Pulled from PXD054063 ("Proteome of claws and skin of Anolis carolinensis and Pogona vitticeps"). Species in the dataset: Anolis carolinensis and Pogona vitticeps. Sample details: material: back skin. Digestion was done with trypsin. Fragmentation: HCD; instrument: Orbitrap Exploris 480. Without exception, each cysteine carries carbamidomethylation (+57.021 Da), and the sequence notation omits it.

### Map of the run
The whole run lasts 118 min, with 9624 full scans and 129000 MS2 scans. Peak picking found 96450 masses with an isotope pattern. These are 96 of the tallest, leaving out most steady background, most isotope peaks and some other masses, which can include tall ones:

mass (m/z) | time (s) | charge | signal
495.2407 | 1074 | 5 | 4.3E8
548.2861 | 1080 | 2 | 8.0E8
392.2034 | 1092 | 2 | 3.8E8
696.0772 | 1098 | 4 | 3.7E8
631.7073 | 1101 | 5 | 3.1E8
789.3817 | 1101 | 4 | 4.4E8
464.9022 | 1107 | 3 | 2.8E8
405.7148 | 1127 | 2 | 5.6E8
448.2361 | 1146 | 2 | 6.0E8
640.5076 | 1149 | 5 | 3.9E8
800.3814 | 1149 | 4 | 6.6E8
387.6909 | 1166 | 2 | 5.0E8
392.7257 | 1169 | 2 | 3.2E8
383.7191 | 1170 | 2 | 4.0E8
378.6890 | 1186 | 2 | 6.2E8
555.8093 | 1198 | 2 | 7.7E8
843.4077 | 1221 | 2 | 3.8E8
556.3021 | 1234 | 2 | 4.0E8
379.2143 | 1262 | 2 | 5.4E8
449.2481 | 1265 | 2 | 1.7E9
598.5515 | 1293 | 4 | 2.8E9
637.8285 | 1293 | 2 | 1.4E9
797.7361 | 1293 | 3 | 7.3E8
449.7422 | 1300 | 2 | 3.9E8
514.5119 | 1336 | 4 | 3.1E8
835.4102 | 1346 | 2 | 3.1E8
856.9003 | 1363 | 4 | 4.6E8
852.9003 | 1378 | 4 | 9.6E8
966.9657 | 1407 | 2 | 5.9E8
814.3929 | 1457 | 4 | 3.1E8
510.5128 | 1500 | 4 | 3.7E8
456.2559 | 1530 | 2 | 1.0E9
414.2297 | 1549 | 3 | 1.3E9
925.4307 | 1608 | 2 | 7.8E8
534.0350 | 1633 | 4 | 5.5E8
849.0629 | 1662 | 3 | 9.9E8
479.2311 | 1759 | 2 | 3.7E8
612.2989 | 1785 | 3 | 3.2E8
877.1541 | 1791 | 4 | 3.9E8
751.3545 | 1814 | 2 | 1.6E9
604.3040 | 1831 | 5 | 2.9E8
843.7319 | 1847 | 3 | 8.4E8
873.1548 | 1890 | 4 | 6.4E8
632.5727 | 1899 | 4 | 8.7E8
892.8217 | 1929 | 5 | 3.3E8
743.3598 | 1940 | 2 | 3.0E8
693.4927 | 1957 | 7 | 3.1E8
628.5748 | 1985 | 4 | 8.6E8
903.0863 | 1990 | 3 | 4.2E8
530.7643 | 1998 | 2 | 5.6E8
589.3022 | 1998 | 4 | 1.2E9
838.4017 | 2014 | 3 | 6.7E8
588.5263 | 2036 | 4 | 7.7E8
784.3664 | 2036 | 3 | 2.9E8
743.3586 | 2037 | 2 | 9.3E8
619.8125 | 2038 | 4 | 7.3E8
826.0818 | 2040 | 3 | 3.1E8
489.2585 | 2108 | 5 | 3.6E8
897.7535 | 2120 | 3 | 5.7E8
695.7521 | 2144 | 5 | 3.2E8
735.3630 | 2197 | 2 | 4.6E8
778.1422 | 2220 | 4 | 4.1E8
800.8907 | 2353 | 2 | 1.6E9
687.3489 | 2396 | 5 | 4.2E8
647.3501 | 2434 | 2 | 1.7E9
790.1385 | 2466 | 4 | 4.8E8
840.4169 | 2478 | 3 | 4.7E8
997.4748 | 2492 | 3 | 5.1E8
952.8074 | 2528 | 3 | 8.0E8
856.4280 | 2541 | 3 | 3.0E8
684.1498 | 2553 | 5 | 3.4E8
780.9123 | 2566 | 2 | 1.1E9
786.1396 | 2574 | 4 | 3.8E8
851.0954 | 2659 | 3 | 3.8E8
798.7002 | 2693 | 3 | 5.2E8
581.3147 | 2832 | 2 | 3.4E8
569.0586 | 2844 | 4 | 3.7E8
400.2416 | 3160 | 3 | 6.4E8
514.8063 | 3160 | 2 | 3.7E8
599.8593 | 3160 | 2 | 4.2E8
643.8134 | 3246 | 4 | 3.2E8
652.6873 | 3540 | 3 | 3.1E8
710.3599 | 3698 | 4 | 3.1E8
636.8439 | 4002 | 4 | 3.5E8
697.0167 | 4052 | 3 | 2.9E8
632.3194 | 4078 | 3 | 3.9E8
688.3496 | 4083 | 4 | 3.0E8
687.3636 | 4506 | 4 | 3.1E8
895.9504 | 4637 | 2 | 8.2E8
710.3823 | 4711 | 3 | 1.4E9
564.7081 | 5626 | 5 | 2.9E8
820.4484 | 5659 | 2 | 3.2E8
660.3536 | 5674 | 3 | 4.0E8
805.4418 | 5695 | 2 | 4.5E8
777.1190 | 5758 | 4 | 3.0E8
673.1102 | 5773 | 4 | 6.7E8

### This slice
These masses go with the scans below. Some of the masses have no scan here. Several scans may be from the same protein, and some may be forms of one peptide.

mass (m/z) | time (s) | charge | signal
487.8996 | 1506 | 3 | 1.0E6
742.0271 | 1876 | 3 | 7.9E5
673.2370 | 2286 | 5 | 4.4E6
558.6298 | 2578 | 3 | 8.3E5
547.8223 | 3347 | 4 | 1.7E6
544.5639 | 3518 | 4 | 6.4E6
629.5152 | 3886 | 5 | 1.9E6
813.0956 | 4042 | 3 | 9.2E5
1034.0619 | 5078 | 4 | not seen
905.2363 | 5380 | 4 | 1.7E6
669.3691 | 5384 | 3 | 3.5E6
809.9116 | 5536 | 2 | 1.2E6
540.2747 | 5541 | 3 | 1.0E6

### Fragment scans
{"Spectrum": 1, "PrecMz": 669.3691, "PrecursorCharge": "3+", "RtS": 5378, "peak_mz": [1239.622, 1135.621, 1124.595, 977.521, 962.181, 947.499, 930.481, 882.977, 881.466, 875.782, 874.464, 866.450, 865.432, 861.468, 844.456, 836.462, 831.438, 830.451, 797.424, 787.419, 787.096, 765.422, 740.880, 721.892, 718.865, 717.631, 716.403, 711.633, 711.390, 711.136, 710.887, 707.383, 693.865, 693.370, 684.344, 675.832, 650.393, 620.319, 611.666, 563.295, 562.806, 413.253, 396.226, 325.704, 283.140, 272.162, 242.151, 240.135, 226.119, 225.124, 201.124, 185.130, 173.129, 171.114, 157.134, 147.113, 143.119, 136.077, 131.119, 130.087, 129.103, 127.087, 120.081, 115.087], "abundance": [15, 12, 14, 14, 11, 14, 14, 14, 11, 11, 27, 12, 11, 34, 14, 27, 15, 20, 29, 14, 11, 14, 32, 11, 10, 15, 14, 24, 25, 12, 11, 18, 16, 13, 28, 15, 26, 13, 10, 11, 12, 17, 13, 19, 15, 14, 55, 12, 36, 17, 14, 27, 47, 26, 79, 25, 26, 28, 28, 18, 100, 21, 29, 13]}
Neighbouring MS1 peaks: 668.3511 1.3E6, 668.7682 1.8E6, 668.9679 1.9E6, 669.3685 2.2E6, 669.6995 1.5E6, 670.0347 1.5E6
Ions assigned: y(1) +K (147.11); y(6) (716.40); y(7) +N (830.45); y(8) +F (977.52); y(9) +F (1124.60); y(9)²⁺ (562.81); y(10) +D (1239.62); y(10)²⁺ (620.32); y(11)²⁺ +Q (684.34); y(12)²⁺ +L (740.88); y(13)²⁺ +L (797.42); y(14)²⁺ +K[Carbamyl] (882.98); b(2) +IQ (242.15); b(3) +K[Carbamyl] (413.25); b(15)²⁺ (930.48); y(1)-H2O (129.10); y(1)-NH3 (130.09); y(11)-NH3²⁺ (675.83); y(14)-NH3²⁺ (874.46); b(2)-NH3 (225.12); b(3)-NH3 (396.23); Imm-F (120.08)
Proposed sequence: IQK[Carbamyl]LLQDFFNGRELNK - probable, 90%
From: Heat shock cognate 71 kDa protein-like (LOC110089618, A0A6J0VCT5)

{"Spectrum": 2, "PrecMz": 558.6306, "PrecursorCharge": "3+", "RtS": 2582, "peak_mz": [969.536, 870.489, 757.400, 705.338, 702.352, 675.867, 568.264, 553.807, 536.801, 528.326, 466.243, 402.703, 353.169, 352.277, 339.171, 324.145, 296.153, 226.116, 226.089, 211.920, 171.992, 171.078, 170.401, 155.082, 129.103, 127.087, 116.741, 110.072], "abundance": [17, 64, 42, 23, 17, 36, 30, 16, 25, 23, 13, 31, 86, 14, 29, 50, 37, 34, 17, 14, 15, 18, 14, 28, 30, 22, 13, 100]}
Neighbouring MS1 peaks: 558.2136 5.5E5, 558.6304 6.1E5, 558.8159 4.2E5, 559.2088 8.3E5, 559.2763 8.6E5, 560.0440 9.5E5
Ions assigned: y(5) (528.33); y(7) +ND (757.40); y(8) +I (870.49); y(9) +V (969.54); y(10)²⁺ +H (553.81); y(12)²⁺ +PF (675.87); b(2) +HW (324.15); b(4) +PF (568.26); b(5) +H (705.34); b(5)²⁺ (353.17); b(6)²⁺ +V (402.70); y(1)-H2O (129.10); a(2) (296.15); Imm-H (110.07)
Proposed sequence: HWPFHVINDAGRPK - probable, 90%
From: Heat shock cognate 71 kDa protein-like (LOC110089618, A0A6J0VCT5)

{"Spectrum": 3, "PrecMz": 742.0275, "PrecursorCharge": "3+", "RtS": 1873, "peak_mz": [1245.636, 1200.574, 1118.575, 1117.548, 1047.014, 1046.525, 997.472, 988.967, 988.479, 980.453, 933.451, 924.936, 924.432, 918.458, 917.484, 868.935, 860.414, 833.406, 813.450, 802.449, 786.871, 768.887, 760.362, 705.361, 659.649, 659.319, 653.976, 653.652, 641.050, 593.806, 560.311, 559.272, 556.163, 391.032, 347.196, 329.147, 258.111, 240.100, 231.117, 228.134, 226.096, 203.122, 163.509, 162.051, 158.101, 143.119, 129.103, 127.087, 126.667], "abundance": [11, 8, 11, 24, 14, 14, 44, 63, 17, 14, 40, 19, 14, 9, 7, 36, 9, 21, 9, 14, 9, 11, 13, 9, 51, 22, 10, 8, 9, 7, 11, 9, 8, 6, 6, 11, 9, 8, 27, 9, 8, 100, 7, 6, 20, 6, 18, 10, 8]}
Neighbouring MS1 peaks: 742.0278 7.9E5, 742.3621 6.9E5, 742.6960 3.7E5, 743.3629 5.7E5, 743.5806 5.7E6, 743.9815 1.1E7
Ions assigned: y(4) (560.31); y(6) +EI (802.45); y(7) +D (917.48); y(8) +E (1046.53); y(9) +A (1117.55); y(9)²⁺ (559.27); y(10) +K (1245.64); y(12)²⁺ +QY (768.89); y(13)²⁺ +E (833.41); y(14)²⁺ +A (868.94); y(15)²⁺ +E (933.45); y(16)²⁺ +Q (997.47); y(17)²⁺ +V (1047.01); b(2) +MV (231.12); y(1)-H2O (129.10); y(12)-NH3²⁺ (760.36); y(14)-NH3²⁺ (860.41); y(15)-H2O²⁺ (924.43); y(15)-NH3²⁺ (924.94); y(16)-H2O²⁺ (988.48); y(16)-NH3²⁺ (988.97); a(2) (203.12); int. VQ (228.13); int. QE-H2O (240.10); int. QE (258.11); int. QEA (329.15)
Proposed sequence: MVQEAEQYKAEDEIQREK - secure, 99%
From: Heat shock cognate 71 kDa protein-like (LOC110089618, A0A6J0VCT5)

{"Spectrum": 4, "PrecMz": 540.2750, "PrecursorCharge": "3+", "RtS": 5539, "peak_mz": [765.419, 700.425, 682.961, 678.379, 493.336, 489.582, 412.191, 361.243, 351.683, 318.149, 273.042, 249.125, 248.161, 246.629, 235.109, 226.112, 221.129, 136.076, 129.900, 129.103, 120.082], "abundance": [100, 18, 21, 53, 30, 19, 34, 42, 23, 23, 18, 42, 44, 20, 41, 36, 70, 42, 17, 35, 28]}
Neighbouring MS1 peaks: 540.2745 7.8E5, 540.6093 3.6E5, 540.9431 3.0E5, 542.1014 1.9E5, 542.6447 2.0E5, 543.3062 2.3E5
Ions assigned: y(2) +TK (248.16); y(3) +L (361.24); y(6) +SMV (678.38); y(7) +S (765.42); b(2) +TF (249.13); b(3) +Y (412.19); y(1)-H2O (129.10); a(2) (221.13); int. YA (235.11); int. SMV (318.15); Imm-F (120.08); Imm-Y (136.08)
Proposed sequence: TFYAEEISSMVLTK - probable, 90%
From: Heat shock cognate 71 kDa protein-like (LOC110089618, A0A6J0VCT5)

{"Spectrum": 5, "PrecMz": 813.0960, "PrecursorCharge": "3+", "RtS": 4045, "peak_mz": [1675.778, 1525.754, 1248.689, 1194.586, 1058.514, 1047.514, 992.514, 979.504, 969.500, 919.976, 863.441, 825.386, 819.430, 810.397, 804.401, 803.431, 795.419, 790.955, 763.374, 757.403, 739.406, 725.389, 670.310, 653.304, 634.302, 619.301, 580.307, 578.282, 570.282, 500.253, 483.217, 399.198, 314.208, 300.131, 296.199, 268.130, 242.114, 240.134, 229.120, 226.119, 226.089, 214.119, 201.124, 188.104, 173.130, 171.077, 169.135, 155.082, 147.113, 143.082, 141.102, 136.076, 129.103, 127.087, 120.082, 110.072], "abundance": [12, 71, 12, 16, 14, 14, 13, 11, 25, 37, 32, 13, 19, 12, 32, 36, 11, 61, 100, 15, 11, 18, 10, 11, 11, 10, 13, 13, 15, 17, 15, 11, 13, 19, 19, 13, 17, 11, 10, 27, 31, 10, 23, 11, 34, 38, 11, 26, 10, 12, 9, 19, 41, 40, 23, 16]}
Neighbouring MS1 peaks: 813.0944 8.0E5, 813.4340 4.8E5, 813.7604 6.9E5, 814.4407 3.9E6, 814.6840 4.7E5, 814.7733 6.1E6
Ions assigned: y(1) +K (147.11); y(9) (1047.51); y(10) +F (1194.59); y(13) +PAY (1525.75); y(13)²⁺ (763.37); y(15)²⁺ +TV (863.44); y(16)²⁺ +I (919.98); y(17)²⁺ +V (969.50); b(2) +TV (201.12); b(5) +NNA (500.25); y(1)-H2O (129.10); y(11)-H2O²⁺ (670.31); y(14)-NH3²⁺ (804.40); b(5)-NH3 (483.22); a(2) (173.13); int. VN (214.12); int. VIT-H2O (296.20); int. NNA (300.13); int. VIT (314.21); int. VNNA (399.20); Imm-F (120.08); Imm-Y (136.08)
Proposed sequence: TVNNAVITVPAYFNDSQRQATK - probable, 90%
From: Heat shock cognate 71 kDa protein-like (LOC110089618, A0A6J0VCT5)

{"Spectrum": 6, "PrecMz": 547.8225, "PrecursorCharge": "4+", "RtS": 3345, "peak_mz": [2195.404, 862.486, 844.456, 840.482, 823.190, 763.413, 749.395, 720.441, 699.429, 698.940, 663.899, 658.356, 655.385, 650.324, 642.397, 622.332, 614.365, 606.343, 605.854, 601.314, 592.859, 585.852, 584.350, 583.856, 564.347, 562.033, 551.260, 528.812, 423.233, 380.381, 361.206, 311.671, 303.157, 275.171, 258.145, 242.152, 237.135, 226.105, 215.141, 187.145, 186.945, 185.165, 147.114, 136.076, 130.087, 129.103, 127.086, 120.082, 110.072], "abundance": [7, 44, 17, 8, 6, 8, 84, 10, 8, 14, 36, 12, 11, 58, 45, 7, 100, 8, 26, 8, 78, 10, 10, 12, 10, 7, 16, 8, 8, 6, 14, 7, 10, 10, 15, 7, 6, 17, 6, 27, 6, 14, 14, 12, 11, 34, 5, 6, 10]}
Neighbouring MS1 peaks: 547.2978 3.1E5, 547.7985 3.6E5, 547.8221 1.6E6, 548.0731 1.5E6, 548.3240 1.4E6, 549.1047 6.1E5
Ions assigned: y(1) +K (147.11); y(2) +Q (275.17); y(10)²⁺ (585.85); y(11)²⁺ +G (614.37); y(12)²⁺ +V (663.90); y(13)²⁺ +L (720.44); b(5) (551.26); b(6) +V (650.32); b(7) +V (749.40); b(8) +L (862.49); y(1)-H2O (129.10); y(1)-NH3 (130.09); y(2)-NH3 (258.15); y(11)-NH3²⁺ (605.85); y(12)-NH3²⁺ (655.39); b(8)-NH3²⁺ (423.23); a(6) (622.33); int. VH (237.14); int. IQ (242.15); Imm-H (110.07)
Proposed sequence: AQVHDVVLVGGSTRIPK[Carbamyl]IQK - outside chance, 35%
From: Heat shock cognate 71 kDa protein-like (LOC110089618, A0A6J0VCT5), if the peptide is right

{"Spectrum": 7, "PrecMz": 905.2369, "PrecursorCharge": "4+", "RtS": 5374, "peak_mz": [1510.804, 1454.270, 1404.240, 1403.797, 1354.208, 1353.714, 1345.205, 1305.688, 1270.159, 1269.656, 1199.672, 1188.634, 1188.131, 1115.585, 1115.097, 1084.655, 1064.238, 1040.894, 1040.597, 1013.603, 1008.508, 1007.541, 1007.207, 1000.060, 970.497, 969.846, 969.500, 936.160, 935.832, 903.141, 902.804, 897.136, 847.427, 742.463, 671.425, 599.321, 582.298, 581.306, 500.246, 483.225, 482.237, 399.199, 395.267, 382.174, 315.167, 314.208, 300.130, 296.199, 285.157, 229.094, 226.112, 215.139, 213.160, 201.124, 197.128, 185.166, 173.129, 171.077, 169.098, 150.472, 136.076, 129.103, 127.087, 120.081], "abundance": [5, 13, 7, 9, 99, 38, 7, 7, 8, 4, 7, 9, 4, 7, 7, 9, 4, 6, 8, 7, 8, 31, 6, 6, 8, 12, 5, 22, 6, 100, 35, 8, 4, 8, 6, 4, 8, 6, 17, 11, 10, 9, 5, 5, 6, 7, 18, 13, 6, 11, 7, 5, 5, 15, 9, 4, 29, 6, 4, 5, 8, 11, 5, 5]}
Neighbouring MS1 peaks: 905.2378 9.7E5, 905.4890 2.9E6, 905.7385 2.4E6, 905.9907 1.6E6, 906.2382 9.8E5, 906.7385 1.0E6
Compared with scan 5, this peptide measures about 1180.65 Da heavier. The peaks in common include scan 5's b(2) and b(5). Moved by the same mass, divided by the ion's charge: that scan's y(13)²⁺ to 1353.71 (y(25)²⁺ here).
Ions assigned: y(6) (671.43); y(7) +A (742.46); y(10) +GTI (1013.60); y(11) +A (1084.66); y(12) +D (1199.67); y(19)²⁺ (1000.06); y(22)²⁺ +FND (1188.13); y(23)²⁺ +Y (1269.66); y(25)²⁺ +PA (1353.71); y(25)³⁺ (902.80); y(26)³⁺ +V (935.83); y(27)³⁺ +T (969.50); y(28)³⁺ +I (1007.21); b(2) +TV (201.12); b(3) +N (315.17); b(5) +NA (500.25); b(6) +V (599.32); y(25)-NH3²⁺ (1345.21); b(5)-H2O (482.24); b(5)-NH3 (483.23); b(6)-H2O (581.31); b(6)-NH3 (582.30); a(2) (173.13); int. NAV (285.16); int. VIT-H2O (296.20); int. NNA (300.13); int. VIT (314.21); int. VNNA (399.20); Imm-F (120.08); Imm-Y (136.08); y(25)³⁺ 13C (903.14); y(22)²⁺ 13C (1188.63); y(23)²⁺ 13C (1270.16); y(25)²⁺ 13C (1354.21)
Proposed sequence: TVNNAVITVPAYFNDSQRQATKDAGTIAGLNVLR - probable, 90%
From: Heat shock cognate 71 kDa protein-like (LOC110089618, A0A6J0VCT5)

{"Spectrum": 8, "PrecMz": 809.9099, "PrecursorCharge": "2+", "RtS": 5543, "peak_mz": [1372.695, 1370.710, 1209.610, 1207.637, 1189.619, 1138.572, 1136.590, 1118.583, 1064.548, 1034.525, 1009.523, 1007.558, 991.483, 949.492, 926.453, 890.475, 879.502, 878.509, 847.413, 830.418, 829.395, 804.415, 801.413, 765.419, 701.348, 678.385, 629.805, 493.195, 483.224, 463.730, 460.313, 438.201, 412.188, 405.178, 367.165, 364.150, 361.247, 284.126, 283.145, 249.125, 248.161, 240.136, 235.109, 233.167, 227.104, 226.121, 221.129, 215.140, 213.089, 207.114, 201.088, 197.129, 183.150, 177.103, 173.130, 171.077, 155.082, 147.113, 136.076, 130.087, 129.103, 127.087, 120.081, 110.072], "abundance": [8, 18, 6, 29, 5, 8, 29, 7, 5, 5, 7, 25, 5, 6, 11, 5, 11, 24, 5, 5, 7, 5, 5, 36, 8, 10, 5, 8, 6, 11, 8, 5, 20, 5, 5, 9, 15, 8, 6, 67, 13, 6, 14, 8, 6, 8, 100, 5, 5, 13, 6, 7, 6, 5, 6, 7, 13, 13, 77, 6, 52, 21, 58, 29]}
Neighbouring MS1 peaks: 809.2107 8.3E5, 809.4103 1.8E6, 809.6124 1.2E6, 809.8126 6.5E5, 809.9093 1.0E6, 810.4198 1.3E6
Same neutral mass as scan 4, at another charge and at about the same time. Recurring here: that scan's b(2), b(3), y(2), y(3), y(6) and y(7).
Ions assigned: y(1) +K (147.11); y(2) +T (248.16); y(3) +L (361.25); y(4) +V (460.31); y(6) +SM (678.39); y(7) +S (765.42); y(8) +I (878.51); y(9) +E (1007.56); y(10) +E (1136.59); y(11) +A (1207.64); y(12) +Y (1370.71); b(2) +TF (249.13); b(3) +Y (412.19); b(4) +A (483.22); y(1)-H2O (129.10); y(1)-NH3 (130.09); y(10)-H2O (1118.58); y(11)-H2O (1189.62); a(2) (221.13); int. LT-H2O (197.13); int. AE (201.09); int. YA-CO (207.11); int. LT (215.14); int. YA (235.11); int. YAE (364.15); int. SSMV (405.18); int. YAEE (493.20); Imm-F (120.08); Imm-Y (136.08)
Proposed sequence: TFYAEEISSMVLTK - secure, 99%
From: Heat shock cognate 71 kDa protein-like (LOC110089618, A0A6J0VCT5)

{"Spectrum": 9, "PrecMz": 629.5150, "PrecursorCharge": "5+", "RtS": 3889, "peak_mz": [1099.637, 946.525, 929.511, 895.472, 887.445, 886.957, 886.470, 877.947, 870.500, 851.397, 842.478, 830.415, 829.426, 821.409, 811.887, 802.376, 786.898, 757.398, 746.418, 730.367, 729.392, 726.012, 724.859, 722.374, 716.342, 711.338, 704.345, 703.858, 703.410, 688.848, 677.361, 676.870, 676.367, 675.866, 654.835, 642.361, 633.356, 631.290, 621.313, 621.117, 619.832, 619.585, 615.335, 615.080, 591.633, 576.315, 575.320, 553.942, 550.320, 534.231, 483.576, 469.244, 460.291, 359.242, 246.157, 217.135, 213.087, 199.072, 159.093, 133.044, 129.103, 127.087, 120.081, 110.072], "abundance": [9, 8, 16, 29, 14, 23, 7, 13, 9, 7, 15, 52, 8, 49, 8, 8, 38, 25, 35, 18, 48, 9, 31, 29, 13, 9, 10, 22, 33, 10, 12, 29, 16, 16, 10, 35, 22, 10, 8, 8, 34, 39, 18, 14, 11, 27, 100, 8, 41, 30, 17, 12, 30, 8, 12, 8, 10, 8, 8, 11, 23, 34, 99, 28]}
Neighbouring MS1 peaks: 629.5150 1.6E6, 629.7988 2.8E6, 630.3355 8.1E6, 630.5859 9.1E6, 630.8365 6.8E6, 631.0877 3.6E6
Ions assigned: y(7) (757.40); y(12)²⁺ (675.87); b(4) (534.23); b(5) +P (631.29); b(7) +VV (829.43); y(1)-H2O (129.10); Imm-H (110.07); Imm-F (120.08); Imm-W (159.09); y(12)²⁺ 13C (676.37)
Proposed sequence: RFDDPVVHSDMK[Carbamyl]HWPFHVINDAGRPK - outside chance, 30%
From: Heat shock cognate 71 kDa protein-like (LOC110089618, A0A6J0VCT5), if the peptide is right

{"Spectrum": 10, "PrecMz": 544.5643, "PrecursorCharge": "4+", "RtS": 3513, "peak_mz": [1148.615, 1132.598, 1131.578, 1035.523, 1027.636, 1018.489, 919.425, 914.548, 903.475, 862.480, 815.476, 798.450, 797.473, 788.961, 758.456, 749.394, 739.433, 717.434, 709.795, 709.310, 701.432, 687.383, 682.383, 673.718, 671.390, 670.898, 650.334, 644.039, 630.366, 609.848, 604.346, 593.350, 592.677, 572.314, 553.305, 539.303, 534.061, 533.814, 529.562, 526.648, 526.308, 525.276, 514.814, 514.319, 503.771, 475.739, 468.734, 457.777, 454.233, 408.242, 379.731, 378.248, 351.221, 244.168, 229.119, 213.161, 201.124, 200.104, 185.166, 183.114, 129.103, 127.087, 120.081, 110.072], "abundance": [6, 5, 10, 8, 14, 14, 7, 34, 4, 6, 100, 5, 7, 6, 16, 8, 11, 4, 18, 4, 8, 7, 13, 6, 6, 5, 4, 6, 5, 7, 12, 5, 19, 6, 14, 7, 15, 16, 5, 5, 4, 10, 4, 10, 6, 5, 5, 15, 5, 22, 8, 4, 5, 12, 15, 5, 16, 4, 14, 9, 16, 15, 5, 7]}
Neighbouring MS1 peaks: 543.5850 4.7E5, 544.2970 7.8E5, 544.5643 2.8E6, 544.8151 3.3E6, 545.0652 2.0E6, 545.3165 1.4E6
Ions assigned: y(2) +PK (244.17); y(6) (701.43); y(6)²⁺ (351.22); y(7) +G (758.46); y(7)²⁺ (379.73); y(8) +G (815.48); y(8)²⁺ (408.24); y(9) +V (914.55); y(9)²⁺ (457.78); y(10) +L (1027.64); y(10)²⁺ (514.32); y(13)²⁺ +DVV (670.90); y(14)²⁺ +H (739.43); y(15)²⁺ +V (788.96); y(15)³⁺ (526.31); y(17)³⁺ +AQ (592.68); b(2) +LD (229.12); b(8)²⁺ (475.74); b(9)²⁺ +V (525.28); b(10) +V (1148.62); y(1)-H2O (129.10); y(8)-H2O (797.47); y(8)-NH3 (798.45); b(4)-NH3 (454.23); b(10)-NH3 (1131.58); a(2) (201.12); int. VL-CO (185.17); int. AQ (200.10); int. VL (213.16); Imm-H (110.07)
Proposed sequence: LDK[Carbamyl]AQVHDVVLVGGSTRIPK - probable, 90%
From: Heat shock cognate 71 kDa protein-like (LOC110089618, A0A6J0VCT5)

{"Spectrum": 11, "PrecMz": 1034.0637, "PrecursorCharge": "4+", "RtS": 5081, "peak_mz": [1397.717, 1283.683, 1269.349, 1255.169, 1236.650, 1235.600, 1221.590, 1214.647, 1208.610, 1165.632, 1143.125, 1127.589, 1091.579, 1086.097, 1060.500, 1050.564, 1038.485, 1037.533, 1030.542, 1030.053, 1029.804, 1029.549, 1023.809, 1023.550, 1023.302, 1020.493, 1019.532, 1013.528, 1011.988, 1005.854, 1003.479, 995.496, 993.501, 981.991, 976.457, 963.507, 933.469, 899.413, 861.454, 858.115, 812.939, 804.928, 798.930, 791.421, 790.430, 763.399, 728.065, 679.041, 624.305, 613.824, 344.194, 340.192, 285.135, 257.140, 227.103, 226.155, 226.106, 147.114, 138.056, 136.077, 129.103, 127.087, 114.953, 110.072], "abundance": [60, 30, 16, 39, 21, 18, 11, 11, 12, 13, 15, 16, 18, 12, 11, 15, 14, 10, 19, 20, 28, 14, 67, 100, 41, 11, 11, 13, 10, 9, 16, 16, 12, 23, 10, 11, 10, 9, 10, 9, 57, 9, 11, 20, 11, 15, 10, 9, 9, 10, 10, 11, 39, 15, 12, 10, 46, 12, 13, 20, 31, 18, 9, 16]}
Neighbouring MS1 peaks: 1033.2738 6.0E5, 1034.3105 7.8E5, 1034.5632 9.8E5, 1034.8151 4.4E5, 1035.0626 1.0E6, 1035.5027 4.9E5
Ions assigned: nothing assigned
Proposed sequence: no confident match

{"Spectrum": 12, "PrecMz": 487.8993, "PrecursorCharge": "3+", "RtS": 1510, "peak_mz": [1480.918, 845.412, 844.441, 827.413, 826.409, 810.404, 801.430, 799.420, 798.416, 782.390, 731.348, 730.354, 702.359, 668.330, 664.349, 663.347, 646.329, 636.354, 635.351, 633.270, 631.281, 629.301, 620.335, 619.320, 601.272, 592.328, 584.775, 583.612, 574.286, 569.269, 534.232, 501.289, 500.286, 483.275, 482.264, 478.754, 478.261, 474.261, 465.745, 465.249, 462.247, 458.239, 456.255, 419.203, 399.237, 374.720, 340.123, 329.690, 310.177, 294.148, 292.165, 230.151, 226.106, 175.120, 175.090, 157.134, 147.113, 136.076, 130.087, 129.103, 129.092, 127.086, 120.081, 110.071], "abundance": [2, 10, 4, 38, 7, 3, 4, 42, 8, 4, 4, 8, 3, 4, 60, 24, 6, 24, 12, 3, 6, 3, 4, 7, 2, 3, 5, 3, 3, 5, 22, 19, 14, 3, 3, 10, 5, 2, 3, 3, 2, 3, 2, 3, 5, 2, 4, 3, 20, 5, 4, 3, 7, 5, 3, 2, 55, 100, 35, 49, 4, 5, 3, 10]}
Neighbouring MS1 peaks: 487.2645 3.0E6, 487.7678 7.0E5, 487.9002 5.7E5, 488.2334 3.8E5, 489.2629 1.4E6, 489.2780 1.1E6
Ions assigned: y(1) +K (147.11); y(2) +M[Oxidation] (294.15); y(5) +HSD (633.27); b(3) +RFD (419.20); b(4) +D (534.23); b(5) +P (631.28); b(6) +V (730.35); b(10)²⁺ (584.78); y(1)-H2O (129.10); y(1)-NH3 (130.09); y(2)-CH4SO (230.15); y(5)-CH4SO (569.27); a(6) (702.36); parent²⁺ (731.35); int. HSD (340.12); Imm-H (110.07); Imm-F (120.08)
Proposed sequence: RFDDPVVHSDM[Oxidation]K - secure, 98%
From: Heat shock cognate 71 kDa protein-like (LOC110089618, A0A6J0VCT5)
Probable co-eluting peptide: RLETYYK (2+), giving y(2) (310.18); b(3) (399.24); b(4) (500.29); y(4) (574.29); b(5) (663.35); b(6) (826.41)

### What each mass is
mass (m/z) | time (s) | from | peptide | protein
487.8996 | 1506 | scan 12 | RFDDPVVHSDM[Oxidation]K | Heat shock cognate 71 kDa protein-like (A0A6J0VCT5)
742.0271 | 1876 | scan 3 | MVQEAEQYKAEDEIQREK | Heat shock cognate 71 kDa protein-like (A0A6J0VCT5)
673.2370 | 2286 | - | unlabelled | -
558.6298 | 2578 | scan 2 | HWPFHVINDAGRPK | Heat shock cognate 71 kDa protein-like (A0A6J0VCT5)
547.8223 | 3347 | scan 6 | AQVHDVVLVGGSTRIPK[Carbamyl]IQK (only a guess) | Heat shock cognate 71 kDa protein-like (A0A6J0VCT5), if the peptide is right
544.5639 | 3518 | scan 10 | LDK[Carbamyl]AQVHDVVLVGGSTRIPK | Heat shock cognate 71 kDa protein-like (A0A6J0VCT5)
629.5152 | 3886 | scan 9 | RFDDPVVHSDMK[Carbamyl]HWPFHVINDAGRPK (only a guess) | Heat shock cognate 71 kDa protein-like (A0A6J0VCT5), if the peptide is right
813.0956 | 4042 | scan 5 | TVNNAVITVPAYFNDSQRQATK | Heat shock cognate 71 kDa protein-like (A0A6J0VCT5)
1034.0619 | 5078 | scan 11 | unlabelled | -
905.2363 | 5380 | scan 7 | TVNNAVITVPAYFNDSQRQATKDAGTIAGLNVLR | Heat shock cognate 71 kDa protein-like (A0A6J0VCT5)
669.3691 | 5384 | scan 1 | IQK[Carbamyl]LLQDFFNGRELNK | Heat shock cognate 71 kDa protein-like (A0A6J0VCT5)
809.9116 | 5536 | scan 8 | TFYAEEISSMVLTK | Heat shock cognate 71 kDa protein-like (A0A6J0VCT5)
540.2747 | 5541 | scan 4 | TFYAEEISSMVLTK | Heat shock cognate 71 kDa protein-like (A0A6J0VCT5)

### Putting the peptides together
- Scans 1, 2, 3, 4, 5, 7, 8, 10 and 12: 8 peptides of Heat shock cognate 71 kDa protein-like (LOC110089618, A0A6J0VCT5). These scans cover residues 77-102, 113-126, 138-171, 326-361 and 518-535 of its 644 residues. Scans 6 and 9 may belong here too.